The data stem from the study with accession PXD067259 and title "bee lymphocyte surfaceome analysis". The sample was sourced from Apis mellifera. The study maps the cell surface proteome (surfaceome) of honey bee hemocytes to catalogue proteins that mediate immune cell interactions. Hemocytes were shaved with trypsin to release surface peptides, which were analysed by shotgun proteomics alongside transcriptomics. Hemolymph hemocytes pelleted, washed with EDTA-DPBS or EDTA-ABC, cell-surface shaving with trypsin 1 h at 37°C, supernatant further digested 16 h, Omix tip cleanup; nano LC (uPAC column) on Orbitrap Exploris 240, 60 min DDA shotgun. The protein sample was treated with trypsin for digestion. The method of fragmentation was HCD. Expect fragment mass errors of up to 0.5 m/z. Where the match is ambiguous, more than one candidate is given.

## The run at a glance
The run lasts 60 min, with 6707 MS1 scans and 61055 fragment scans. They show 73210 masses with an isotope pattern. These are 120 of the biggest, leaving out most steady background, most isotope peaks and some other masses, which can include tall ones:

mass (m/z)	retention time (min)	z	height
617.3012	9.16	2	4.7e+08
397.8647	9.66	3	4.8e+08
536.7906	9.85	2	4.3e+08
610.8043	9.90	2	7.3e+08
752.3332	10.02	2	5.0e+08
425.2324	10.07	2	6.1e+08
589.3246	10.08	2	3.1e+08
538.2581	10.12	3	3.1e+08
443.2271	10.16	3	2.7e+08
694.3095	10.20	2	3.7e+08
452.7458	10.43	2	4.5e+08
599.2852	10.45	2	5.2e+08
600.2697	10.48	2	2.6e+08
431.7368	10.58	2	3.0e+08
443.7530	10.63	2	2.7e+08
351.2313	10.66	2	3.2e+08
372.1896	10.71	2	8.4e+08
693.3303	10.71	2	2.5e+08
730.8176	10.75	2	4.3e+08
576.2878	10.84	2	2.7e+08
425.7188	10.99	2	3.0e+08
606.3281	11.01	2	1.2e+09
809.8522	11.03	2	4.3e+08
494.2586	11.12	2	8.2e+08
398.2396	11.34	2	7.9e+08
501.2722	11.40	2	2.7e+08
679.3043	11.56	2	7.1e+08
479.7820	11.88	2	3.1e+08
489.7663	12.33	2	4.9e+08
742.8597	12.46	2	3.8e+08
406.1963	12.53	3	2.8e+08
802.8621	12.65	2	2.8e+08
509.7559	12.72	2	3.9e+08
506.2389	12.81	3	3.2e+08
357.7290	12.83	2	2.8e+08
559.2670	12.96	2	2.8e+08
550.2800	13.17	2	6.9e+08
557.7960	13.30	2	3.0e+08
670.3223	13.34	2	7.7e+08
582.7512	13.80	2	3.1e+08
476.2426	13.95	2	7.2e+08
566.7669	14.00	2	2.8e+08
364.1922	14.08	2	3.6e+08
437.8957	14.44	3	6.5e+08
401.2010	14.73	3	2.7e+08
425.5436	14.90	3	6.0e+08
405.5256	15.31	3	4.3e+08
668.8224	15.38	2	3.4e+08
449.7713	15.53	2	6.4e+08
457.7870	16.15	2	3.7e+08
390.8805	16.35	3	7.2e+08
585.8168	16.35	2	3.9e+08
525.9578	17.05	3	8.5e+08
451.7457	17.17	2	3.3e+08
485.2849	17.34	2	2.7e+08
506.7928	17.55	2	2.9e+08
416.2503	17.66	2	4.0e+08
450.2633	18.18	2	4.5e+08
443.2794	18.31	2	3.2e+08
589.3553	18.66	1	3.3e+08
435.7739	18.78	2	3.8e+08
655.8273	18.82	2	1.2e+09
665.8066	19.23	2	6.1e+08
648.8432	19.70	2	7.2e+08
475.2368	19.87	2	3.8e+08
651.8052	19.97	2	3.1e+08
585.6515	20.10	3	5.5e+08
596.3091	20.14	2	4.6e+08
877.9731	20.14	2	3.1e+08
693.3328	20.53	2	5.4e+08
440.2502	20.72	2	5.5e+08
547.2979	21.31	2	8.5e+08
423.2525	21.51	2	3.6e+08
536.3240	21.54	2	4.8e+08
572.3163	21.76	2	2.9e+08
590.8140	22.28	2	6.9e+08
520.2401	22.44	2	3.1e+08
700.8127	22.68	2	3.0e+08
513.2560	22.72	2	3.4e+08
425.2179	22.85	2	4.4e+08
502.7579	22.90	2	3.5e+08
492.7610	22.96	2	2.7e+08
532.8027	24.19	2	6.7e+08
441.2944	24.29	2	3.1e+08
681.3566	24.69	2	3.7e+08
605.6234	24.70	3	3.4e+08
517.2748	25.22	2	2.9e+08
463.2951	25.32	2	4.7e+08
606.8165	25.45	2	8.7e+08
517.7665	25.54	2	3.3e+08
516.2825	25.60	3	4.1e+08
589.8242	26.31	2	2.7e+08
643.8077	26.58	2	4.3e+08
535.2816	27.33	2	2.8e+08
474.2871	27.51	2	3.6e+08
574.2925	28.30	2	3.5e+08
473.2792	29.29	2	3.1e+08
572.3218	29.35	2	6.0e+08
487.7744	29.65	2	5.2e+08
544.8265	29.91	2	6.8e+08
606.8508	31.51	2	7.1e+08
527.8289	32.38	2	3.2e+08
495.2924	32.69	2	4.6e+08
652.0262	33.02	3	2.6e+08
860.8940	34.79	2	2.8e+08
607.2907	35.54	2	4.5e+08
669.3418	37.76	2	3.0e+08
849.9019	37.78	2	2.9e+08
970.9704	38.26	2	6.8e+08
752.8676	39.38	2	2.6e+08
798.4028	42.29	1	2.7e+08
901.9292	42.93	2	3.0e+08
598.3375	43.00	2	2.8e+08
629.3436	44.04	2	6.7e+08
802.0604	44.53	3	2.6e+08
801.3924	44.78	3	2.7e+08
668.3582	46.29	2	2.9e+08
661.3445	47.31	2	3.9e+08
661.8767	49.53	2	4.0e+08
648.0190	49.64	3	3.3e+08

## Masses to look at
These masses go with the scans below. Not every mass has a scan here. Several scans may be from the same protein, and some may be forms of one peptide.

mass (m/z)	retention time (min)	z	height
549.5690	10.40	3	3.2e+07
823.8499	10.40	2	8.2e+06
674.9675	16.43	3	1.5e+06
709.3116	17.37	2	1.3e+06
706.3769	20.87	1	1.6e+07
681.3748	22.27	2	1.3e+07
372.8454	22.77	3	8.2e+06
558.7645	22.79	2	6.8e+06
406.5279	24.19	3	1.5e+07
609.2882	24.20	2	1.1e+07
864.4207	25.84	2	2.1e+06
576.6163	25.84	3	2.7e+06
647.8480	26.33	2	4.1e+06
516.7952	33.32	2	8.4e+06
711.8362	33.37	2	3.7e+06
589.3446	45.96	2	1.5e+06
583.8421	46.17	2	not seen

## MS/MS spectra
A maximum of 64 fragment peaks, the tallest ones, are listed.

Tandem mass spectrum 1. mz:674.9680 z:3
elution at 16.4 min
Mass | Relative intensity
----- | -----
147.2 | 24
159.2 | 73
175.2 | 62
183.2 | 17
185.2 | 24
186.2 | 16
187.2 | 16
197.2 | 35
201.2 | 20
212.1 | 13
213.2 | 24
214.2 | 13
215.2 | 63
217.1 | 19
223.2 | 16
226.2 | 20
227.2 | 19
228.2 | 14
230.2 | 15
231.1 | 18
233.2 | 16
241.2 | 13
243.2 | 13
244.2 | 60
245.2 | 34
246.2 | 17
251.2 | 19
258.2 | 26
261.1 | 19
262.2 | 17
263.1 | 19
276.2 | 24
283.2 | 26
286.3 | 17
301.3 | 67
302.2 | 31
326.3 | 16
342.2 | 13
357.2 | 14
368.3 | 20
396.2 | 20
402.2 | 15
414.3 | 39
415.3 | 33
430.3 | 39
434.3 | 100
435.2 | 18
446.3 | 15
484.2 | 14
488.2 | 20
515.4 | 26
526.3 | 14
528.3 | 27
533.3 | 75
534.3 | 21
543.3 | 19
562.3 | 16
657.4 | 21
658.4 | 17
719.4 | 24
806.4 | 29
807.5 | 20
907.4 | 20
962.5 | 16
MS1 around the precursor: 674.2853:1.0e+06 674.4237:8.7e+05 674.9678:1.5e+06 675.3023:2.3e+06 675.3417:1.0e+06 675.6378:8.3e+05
Call: EIEDKENEETSWVGSDR
How sure: high, 90%
Alternative assignments: nothing close
Annotation: 175.2 [y1]; 434.3 [y4]; 533.3 [y5]; 719.4 [y6]; 806.4 [y7]; 907.4 [y8]; 243.2 [b2]; 244.2 [b4^2]; 215.2 [a2]; 159.2 [W immonium]; 435.2 [y4 iso1]; 534.3 [y5 iso1]

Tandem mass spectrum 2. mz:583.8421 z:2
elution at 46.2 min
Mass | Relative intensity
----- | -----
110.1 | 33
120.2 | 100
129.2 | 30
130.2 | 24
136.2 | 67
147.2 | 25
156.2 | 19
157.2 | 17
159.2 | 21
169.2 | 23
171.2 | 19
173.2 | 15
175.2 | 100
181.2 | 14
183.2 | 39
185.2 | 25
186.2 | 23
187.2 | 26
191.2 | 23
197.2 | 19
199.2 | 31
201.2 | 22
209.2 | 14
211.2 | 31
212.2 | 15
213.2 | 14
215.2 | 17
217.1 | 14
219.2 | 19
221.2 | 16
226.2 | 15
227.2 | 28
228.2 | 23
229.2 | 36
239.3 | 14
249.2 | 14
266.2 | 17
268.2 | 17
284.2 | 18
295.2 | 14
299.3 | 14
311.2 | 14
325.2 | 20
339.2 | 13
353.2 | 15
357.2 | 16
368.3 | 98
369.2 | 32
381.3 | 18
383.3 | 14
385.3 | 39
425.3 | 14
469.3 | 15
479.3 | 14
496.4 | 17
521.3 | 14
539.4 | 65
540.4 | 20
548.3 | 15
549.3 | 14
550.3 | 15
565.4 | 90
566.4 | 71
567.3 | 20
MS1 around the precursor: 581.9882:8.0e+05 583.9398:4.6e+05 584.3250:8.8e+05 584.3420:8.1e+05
Call: no peptide assigned

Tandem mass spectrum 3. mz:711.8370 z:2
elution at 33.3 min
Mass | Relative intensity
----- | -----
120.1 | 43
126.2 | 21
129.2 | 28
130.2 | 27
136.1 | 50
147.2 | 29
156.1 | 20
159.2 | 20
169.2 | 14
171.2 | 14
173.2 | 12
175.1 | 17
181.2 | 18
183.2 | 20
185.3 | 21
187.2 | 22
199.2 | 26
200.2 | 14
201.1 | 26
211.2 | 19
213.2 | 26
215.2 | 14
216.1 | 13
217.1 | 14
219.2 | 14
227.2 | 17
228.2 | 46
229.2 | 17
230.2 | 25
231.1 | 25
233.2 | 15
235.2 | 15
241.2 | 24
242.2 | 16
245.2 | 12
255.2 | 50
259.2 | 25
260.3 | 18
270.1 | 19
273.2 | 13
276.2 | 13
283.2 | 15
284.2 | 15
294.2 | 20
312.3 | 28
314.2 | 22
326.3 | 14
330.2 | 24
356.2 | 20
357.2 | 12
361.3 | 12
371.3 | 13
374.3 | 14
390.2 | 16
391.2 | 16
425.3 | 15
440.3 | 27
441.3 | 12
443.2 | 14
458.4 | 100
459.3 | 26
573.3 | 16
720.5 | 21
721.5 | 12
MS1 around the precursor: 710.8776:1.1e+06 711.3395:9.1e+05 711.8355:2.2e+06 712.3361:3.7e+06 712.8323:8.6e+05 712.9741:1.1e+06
Call: [Acetyl]-TEEDSVFDPTLK
How sure: high, 85%
Alternative assignments: nothing close
Annotation: 147.2 [y1]; 361.3 [y3]; 458.4 [y4]; 573.3 [y5]; 720.5 [y6]; 273.2 [b2]; 129.2 [y1-H2O]; 255.2 [b2-H2O]; 245.2 [a2]; 374.3 [a3]; 120.1 [F immonium]; 459.3 [y4 iso1]; 721.5 [y6 iso1]

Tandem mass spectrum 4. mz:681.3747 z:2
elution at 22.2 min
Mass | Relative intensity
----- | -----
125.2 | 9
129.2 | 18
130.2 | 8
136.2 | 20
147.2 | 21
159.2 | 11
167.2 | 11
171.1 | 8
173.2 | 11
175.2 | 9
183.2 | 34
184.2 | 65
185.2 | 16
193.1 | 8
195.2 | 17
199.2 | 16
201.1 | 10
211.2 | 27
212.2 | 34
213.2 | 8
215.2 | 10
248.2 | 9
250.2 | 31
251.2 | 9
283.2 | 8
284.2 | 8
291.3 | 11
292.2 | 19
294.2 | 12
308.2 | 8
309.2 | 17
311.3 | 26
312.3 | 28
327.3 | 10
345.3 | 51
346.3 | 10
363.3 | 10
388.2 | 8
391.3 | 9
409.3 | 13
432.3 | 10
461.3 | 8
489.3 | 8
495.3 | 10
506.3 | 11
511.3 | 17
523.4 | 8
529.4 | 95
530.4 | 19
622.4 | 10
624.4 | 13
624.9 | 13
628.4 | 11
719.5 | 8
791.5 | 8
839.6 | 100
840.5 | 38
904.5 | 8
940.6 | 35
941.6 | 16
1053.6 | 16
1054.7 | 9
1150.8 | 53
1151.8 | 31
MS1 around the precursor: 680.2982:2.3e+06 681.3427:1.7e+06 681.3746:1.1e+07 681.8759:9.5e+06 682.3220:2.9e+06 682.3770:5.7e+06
Call: NPPLTPNVPSPTK
How sure: very high, 99%
Alternative assignments: nothing close
Annotation: 147.2 [y1]; 248.2 [y2]; 345.3 [y3]; 432.3 [y4]; 529.4 [y5]; 628.4 [y6]; 839.6 [y8]; 940.6 [y9]; 1053.6 [y10]; 1150.8 [y11]; 624.4 [y12^2]; 212.2 [b2]; 309.2 [b3]; 523.4 [b5]; 129.2 [y1-H2O]; 327.3 [y3-H2O]; 195.2 [b2-NH3]; 291.3 [b3-H2O]; 292.2 [b3-NH3]; 506.3 [b5-NH3]; 184.2 [a2]; 530.4 [y5 iso1]; 840.5 [y8 iso1]; 941.6 [y9 iso1]; 1054.7 [y10 iso1]; 1151.8 [y11 iso1]

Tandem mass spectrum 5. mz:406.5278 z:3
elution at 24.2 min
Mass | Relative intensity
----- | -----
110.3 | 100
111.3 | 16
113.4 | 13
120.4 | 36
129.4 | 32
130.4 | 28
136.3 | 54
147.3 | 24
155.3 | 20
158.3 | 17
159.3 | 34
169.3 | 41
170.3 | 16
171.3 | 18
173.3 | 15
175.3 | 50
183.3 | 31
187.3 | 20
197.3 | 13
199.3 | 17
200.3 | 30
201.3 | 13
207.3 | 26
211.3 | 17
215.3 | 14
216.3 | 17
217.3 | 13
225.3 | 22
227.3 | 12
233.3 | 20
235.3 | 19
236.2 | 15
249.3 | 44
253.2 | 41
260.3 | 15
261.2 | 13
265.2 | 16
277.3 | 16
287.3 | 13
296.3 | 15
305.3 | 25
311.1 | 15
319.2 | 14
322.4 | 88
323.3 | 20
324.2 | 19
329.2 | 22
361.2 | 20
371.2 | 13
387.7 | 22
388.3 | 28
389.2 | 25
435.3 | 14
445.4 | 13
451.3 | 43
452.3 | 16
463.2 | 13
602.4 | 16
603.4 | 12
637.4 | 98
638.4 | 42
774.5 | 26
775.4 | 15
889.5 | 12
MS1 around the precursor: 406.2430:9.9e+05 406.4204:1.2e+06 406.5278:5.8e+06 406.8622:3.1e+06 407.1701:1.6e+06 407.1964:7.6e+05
Call: TNLDHWEFR
How sure: high, 95%
Alternative assignments: nothing close
Annotation: 175.3 [y1]; 322.4 [y2]; 451.3 [y3]; 637.4 [y4]; 319.2 [y4^2]; 774.5 [y5]; 387.7 [y5^2]; 889.5 [y6]; 445.4 [y6^2]; 216.3 [b2]; 329.2 [b3]; 305.3 [y2-NH3]; 110.3 [H immonium]; 120.4 [F immonium]; 159.3 [W immonium]; 452.3 [y3 iso1]; 638.4 [y4 iso1]; 775.4 [y5 iso1]

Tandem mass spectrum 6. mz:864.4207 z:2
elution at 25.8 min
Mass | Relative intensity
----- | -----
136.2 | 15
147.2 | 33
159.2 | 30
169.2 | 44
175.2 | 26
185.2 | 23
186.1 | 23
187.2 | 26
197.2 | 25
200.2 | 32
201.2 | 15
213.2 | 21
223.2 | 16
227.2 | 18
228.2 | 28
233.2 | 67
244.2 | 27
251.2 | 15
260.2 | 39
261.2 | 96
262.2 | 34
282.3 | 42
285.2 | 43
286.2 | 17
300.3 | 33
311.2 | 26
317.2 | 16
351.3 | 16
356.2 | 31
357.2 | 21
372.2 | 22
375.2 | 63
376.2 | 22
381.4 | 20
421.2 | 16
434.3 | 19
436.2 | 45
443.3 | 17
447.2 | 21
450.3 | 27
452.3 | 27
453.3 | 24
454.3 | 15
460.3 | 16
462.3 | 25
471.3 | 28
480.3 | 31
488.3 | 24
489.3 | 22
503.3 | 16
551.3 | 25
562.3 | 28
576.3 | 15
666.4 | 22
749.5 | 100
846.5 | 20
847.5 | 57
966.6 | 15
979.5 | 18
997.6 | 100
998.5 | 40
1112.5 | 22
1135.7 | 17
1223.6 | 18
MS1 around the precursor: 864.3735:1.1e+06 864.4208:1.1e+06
Call: EGGVHLSNTAWSNDIK
How sure: very high, 99%
Alternative assignments: nothing close
Annotation: 147.2 [y1]; 260.2 [y2]; 375.2 [y3]; 489.3 [y4]; 576.3 [y5]; 1135.7 [y10]; 187.2 [b2]; 244.2 [b3]; 480.3 [b5]; 966.6 [b10]; 471.3 [y4-H2O]; 462.3 [b5-H2O]; 452.3 [a5]; 376.2 [y3 iso1]

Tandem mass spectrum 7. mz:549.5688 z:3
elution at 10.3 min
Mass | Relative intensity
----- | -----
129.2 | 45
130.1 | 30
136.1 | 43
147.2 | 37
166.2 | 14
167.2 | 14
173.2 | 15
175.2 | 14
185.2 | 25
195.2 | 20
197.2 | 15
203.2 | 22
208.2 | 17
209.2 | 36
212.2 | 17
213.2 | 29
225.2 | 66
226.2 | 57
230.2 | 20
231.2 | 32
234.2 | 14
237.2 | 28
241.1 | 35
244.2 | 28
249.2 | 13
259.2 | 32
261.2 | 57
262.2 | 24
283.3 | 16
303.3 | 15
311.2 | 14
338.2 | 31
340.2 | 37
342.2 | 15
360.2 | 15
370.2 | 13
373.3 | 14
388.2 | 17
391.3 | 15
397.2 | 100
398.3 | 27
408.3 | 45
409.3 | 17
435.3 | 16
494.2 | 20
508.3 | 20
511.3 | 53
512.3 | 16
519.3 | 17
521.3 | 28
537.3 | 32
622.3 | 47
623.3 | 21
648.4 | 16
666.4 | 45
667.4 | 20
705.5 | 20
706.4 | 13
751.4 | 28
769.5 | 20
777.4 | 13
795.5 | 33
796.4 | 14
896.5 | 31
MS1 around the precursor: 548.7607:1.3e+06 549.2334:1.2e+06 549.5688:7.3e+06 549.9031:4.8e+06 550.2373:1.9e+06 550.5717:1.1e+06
Call: SHDGPQETEEEFNK
How sure: very high, 99%
Alternative assignments: nothing close
Annotation: 147.2 [y1]; 261.2 [y2]; 408.3 [y3]; 537.3 [y4]; 666.4 [y5]; 795.5 [y6]; 896.5 [y7]; 225.2 [b2]; 340.2 [b3]; 397.2 [b4]; 494.2 [b5]; 622.3 [b6]; 751.4 [b7]; 129.2 [y1-H2O]; 244.2 [y2-NH3]; 391.3 [y3-NH3]; 519.3 [y4-H2O]; 648.4 [y5-H2O]; 777.4 [y6-H2O]; 197.2 [a2]; 398.3 [b4 iso1]; 409.3 [y3 iso1]; 623.3 [b6 iso1]; 667.4 [y5 iso1]; 796.4 [y6 iso1]

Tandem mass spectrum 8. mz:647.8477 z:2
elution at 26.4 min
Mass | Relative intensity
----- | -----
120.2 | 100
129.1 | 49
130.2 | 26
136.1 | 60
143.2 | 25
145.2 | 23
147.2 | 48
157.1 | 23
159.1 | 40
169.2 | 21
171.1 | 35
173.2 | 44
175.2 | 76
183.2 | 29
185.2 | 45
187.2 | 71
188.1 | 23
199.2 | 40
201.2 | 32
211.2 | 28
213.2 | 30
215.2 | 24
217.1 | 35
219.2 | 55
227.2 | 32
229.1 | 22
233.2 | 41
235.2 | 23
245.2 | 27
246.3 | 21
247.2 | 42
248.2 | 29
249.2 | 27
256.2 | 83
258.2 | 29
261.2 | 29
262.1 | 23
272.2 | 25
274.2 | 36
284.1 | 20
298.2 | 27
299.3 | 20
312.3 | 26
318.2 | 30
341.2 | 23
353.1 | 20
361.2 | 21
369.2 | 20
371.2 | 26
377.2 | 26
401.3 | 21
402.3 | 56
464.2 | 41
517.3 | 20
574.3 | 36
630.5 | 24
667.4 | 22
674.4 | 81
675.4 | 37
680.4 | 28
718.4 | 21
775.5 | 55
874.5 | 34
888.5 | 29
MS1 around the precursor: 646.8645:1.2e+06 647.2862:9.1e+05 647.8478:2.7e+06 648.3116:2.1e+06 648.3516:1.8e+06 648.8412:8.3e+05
Call: SSVFVTPISTEK
How sure: very high, 99%
Alternative assignments: nothing close
Annotation: 377.2 [y3]; 464.2 [y4]; 674.4 [y6]; 775.5 [y7]; 874.5 [y8]; 175.2 [b2]; 274.2 [b3]; 718.4 [b7]; 129.1 [y1-H2O]; 258.2 [y2-H2O]; 157.1 [b2-H2O]; 256.2 [b3-H2O]; 147.2 [y1 or a2]; 120.2 [F immonium]; 675.4 [y6 iso1]

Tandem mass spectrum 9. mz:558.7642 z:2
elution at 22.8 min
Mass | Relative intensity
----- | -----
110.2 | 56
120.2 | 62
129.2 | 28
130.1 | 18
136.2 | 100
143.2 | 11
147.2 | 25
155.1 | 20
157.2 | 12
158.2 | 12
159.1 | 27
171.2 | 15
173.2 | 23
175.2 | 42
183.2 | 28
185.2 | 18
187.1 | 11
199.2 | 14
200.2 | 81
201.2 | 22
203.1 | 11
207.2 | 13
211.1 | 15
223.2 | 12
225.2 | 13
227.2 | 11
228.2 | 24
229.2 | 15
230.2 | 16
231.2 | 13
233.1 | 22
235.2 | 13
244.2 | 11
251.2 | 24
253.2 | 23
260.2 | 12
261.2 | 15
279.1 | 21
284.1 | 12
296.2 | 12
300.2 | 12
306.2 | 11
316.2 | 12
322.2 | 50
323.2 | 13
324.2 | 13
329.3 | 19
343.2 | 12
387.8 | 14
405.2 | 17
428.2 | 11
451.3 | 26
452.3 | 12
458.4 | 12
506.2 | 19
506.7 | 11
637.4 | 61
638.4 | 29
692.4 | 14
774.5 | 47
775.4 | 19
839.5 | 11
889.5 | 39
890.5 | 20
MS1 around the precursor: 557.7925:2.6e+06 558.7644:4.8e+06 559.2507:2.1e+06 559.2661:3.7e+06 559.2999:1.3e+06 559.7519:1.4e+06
Against scan 5, this peptide measures about 101.05 Da lighter. Recurring here: that scan's y1, y2, y3, y4, y5, y5^2 and y6. Moved by the same mass: scan 5's b3 to 228.2 (b2 here).
Call: NLDHWEFR
How sure: very high, 99%
Alternative assignments: nothing close
Annotation: 175.2 [y1]; 322.2 [y2]; 451.3 [y3]; 637.4 [y4]; 774.5 [y5]; 387.8 [y5^2]; 889.5 [y6]; 228.2 [b2]; 343.2 [b3]; 157.2 [y1-H2O]; 158.2 [y1-NH3]; 211.1 [b2-NH3]; 200.2 [a2]; 110.2 [H immonium]; 120.2 [F immonium]; 159.1 [W immonium]; 638.4 [y4 iso1]; 775.4 [y5 iso1]; 890.5 [y6 iso1]

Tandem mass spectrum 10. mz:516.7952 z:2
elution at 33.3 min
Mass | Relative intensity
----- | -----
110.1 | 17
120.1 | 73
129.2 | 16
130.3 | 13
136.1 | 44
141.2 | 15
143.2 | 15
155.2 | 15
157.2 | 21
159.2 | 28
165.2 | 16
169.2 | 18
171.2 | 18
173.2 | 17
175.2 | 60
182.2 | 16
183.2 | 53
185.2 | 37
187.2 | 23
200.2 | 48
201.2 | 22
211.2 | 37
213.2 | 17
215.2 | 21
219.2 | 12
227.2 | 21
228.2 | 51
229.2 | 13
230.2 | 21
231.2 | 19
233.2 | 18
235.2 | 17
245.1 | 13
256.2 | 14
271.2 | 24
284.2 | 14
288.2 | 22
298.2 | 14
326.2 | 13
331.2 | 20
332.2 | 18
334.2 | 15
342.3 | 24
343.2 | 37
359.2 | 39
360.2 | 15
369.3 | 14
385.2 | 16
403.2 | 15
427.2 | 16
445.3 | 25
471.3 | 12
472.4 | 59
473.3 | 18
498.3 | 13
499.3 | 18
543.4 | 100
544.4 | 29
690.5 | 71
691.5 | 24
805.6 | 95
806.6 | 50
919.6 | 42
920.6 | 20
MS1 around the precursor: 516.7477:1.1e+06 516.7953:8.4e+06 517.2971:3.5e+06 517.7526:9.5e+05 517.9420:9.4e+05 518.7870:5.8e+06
Call: LNDFALAIR
How sure: very high, 99%
Alternative assignments: nothing close
Annotation: 175.2 [y1]; 288.2 [y2]; 359.2 [y3]; 472.4 [y4]; 543.4 [y5]; 690.5 [y6]; 805.6 [y7]; 919.6 [y8]; 228.2 [b2]; 343.2 [b3]; 157.2 [y1-H2O]; 271.2 [y2-NH3]; 342.3 [y3-NH3]; 211.2 [b2-NH3]; 326.2 [b3-NH3]; 200.2 [a2]; 120.1 [F immonium]; 473.3 [y4 iso1]; 544.4 [y5 iso1]; 691.5 [y6 iso1]; 806.6 [y7 iso1]; 920.6 [y8 iso1]

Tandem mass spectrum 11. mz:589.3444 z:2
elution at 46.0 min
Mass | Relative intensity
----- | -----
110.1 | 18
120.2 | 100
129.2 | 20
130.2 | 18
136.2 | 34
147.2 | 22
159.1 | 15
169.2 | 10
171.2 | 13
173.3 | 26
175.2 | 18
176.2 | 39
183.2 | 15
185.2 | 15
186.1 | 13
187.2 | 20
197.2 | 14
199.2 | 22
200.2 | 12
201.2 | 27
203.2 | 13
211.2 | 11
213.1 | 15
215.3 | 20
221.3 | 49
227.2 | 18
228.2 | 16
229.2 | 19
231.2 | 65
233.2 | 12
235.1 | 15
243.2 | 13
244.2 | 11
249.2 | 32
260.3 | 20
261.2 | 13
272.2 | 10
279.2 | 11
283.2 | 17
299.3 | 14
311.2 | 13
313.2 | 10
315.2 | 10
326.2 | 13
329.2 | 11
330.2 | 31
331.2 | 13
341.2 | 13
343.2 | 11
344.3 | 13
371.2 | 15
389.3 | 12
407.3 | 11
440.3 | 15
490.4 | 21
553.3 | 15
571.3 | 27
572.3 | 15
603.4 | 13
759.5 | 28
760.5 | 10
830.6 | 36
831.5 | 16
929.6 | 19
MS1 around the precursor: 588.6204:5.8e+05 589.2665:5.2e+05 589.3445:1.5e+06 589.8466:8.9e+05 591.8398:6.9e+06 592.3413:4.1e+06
Call: FTVAGVLTEIK
How sure: very high, 99%
Alternative assignments: nothing close
Annotation: 147.2 [y1]; 260.3 [y2]; 389.3 [y3]; 490.4 [y4]; 603.4 [y5]; 759.5 [y7]; 830.6 [y8]; 929.6 [y9]; 249.2 [b2]; 129.2 [y1-H2O]; 231.2 [b2-H2O]; 330.2 [b3-H2O]; 221.3 [a2]; 760.5 [y7 iso1]; 831.5 [y8 iso1]

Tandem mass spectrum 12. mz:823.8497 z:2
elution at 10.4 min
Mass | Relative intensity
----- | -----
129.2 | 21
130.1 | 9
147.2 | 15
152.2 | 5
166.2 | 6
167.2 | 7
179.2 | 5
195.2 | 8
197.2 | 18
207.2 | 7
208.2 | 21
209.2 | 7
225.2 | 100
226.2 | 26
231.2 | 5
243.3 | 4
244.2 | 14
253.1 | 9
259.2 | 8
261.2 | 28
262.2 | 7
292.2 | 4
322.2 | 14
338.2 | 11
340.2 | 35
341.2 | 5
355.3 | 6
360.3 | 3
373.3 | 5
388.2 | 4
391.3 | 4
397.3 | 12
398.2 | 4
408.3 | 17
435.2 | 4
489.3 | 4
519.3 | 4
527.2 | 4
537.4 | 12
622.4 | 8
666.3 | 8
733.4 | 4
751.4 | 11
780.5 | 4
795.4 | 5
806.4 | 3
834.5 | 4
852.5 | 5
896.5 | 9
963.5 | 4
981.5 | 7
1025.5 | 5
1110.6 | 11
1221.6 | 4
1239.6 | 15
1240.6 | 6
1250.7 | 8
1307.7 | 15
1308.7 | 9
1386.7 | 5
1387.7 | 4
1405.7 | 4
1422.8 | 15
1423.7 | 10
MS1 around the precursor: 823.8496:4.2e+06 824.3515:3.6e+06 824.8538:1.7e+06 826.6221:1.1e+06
The same neutral mass as scan 7, at another charge and at about the same time. Shared peaks include that scan's b7, y1, y2, y3, y4, y5, y6 and y7.
Call: SHDGPQETEEEFNK
How sure: very high, 99%
Alternative assignments: nothing close
Annotation: 147.2 [y1]; 261.2 [y2]; 408.3 [y3]; 537.4 [y4]; 666.3 [y5]; 795.4 [y6]; 896.5 [y7]; 1025.5 [y8]; 1250.7 [y10]; 1307.7 [y11]; 1422.8 [y12]; 780.5 [y13^2]; 225.2 [b2]; 340.2 [b3]; 397.3 [b4]; 622.4 [b6]; 751.4 [b7]; 852.5 [b8]; 981.5 [b9]; 1110.6 [b10]; 1239.6 [b11]; 1386.7 [b12]; 129.2 [y1-H2O]; 243.3 [y2-H2O]; 244.2 [y2-NH3]; 391.3 [y3-NH3]; 519.3 [y4-H2O]; 1405.7 [y12-NH3]; 207.2 [b2-H2O]; 208.2 [b2-NH3]; 322.2 [b3-H2O]; 733.4 [b7-H2O]; 834.5 [b8-H2O]; 963.5 [b9-H2O]; 1221.6 [b11-H2O]; 197.2 [a2]; 398.2 [b4 iso1]; 1240.6 [b11 iso1]; 1308.7 [y11 iso1]; 1387.7 [b12 iso1]; 1423.7 [y12 iso1]

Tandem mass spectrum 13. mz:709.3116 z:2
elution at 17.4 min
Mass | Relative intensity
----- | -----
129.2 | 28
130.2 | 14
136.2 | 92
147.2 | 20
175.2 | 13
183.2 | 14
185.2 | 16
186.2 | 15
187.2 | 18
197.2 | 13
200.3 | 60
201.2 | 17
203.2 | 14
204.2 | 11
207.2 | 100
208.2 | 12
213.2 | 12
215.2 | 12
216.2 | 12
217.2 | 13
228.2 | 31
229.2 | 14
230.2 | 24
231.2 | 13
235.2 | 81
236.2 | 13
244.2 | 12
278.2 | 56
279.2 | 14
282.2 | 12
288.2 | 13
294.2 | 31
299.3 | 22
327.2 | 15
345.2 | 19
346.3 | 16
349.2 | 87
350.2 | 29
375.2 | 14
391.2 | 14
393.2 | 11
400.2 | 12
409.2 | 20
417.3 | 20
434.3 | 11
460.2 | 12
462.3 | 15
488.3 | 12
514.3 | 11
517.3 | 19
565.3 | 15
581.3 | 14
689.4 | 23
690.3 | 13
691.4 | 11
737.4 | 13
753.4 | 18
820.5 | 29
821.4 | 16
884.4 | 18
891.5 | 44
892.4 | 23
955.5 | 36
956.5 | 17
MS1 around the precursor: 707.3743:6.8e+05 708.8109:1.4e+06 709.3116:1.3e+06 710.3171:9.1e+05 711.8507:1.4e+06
Call: no reliable match

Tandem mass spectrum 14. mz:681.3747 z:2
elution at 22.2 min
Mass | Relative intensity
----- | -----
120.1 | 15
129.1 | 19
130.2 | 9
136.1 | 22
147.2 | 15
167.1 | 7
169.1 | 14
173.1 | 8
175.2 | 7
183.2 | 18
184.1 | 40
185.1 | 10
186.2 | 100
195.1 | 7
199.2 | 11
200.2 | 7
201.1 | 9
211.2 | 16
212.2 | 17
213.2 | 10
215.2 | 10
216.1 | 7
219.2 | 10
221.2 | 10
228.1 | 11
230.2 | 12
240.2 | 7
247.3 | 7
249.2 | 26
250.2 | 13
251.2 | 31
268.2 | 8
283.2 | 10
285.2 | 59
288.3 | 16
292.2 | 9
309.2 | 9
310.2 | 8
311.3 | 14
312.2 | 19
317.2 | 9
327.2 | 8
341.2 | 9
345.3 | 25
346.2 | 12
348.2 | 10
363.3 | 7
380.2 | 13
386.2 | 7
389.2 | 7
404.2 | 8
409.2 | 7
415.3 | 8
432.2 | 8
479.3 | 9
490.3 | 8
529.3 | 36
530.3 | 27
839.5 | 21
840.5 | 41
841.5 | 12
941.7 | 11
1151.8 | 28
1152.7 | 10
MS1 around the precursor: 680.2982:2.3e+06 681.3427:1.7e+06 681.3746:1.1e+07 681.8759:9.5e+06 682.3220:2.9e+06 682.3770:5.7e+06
The same precursor as scan 4 and at about the same time. Shared peaks include that scan's b2, b3, y1, y3, y4, y5 and y8.
Call: NPPLTPNVPSPTK
How sure: very high, 99%
Alternative assignments: nothing close
Annotation: 147.2 [y1]; 345.3 [y3]; 432.2 [y4]; 529.3 [y5]; 839.5 [y8]; 212.2 [b2]; 309.2 [b3]; 129.1 [y1-H2O]; 230.2 [y2-H2O]; 327.2 [y3-H2O]; 415.3 [y4-NH3]; 195.1 [b2-NH3]; 292.2 [b3-NH3]; 404.2 [b4-H2O]; 184.1 [a2]

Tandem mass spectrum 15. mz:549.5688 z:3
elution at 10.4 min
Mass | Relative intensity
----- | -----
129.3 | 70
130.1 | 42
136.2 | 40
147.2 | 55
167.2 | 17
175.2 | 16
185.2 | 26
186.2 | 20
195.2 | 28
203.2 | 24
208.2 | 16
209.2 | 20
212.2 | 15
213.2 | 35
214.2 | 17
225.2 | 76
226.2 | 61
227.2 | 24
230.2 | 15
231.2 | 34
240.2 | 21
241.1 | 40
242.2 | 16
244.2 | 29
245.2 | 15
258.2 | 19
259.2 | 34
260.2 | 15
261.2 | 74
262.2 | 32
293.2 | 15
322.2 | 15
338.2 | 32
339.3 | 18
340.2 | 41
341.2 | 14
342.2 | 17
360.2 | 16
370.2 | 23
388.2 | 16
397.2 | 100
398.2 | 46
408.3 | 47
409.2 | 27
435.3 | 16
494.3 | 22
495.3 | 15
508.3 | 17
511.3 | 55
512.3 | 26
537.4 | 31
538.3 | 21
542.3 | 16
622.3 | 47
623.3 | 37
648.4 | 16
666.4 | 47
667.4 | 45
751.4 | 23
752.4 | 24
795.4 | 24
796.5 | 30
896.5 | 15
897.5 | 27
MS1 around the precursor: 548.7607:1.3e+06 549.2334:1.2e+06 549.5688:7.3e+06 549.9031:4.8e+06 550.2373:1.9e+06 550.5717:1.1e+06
The same precursor as scan 7 and at about the same time. The peaks in common include scan 7's b7, y1, y2, y3, y4, y5, y6 and y7.
Call: SHDGPQETEEEFNK
How sure: very high, 99%
Alternative assignments: nothing close
Annotation: 147.2 [y1]; 261.2 [y2]; 408.3 [y3]; 537.4 [y4]; 666.4 [y5]; 795.4 [y6]; 896.5 [y7]; 225.2 [b2]; 340.2 [b3]; 397.2 [b4]; 494.3 [b5]; 622.3 [b6]; 751.4 [b7]; 129.3 [y1-H2O]; 244.2 [y2-NH3]; 648.4 [y5-H2O]; 322.2 [b3-H2O]

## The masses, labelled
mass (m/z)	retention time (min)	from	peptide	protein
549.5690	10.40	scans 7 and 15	SHDGPQETEEEFNK	Cytochrome c oxidase subunit 5A, mitochondrial (A0A7M7R4R1)
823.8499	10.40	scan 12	SHDGPQETEEEFNK	Cytochrome c oxidase subunit 5A, mitochondrial (A0A7M7R4R1)
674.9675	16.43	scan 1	EIEDKENEETSWVGSDR	Eukaryotic translation initiation factor 2 subunit 2 (A0A7M7MS08)
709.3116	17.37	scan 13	unlabelled	-
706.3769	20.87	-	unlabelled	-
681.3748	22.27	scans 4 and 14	NPPLTPNVPSPTK	Mitochondrial proton/calcium exchanger protein (A0A7M7TFS3)
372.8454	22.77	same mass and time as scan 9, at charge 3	NLDHWEFR	Cytochrome c oxidase subunit 5A, mitochondrial (A0A7M7R4R1)
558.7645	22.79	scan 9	NLDHWEFR	Cytochrome c oxidase subunit 5A, mitochondrial (A0A7M7R4R1)
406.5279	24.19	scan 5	TNLDHWEFR	Cytochrome c oxidase subunit 5A, mitochondrial (A0A7M7R4R1)
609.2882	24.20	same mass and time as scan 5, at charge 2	TNLDHWEFR	Cytochrome c oxidase subunit 5A, mitochondrial (A0A7M7R4R1)
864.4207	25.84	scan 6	EGGVHLSNTAWSNDIK	Protein spinster isoform X1 (A0A7M7RAE2)
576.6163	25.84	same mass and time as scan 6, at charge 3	EGGVHLSNTAWSNDIK	Protein spinster isoform X1 (A0A7M7RAE2)
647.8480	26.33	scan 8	SSVFVTPISTEK	Mitochondrial proton/calcium exchanger protein (A0A7M7TFS3)
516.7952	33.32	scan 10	LNDFALAIR	Cytochrome c oxidase subunit 5A, mitochondrial (A0A7M7R4R1)
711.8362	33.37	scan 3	[Acetyl]-TEEDSVFDPTLK	Eukaryotic translation initiation factor 2 subunit 2 (A0A7M7MS08)
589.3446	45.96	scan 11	FTVAGVLTEIK	Protein spinster isoform X1 (A0A7M7RAE2)
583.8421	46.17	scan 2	unlabelled	-

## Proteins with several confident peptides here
- Scans 1 and 3: 2 peptides of Eukaryotic translation initiation factor 2 subunit 2 (LOC100578660, A0A7M7MS08). These scans cover residues 2-13 and 138-154 of its 315 residues.
- Scans 4, 8 and 14: 2 peptides of Mitochondrial proton/calcium exchanger protein (551843, A0A7M7TFS3). These scans cover residues 697-708 and 753-765 of its 773 residues.
- Scans 5, 7, 9, 10, 12 and 15: 4 peptides of Cytochrome c oxidase subunit 5A, mitochondrial (408837, A0A7M7R4R1). These scans cover residues 31-44, 53-61 and 89-97 of its 152 residues.
- Scans 6 and 11: 2 peptides of Protein spinster isoform X1 (413089, A0A7M7RAE2). These scans cover residues 66-76 and 234-249 of its 520 residues.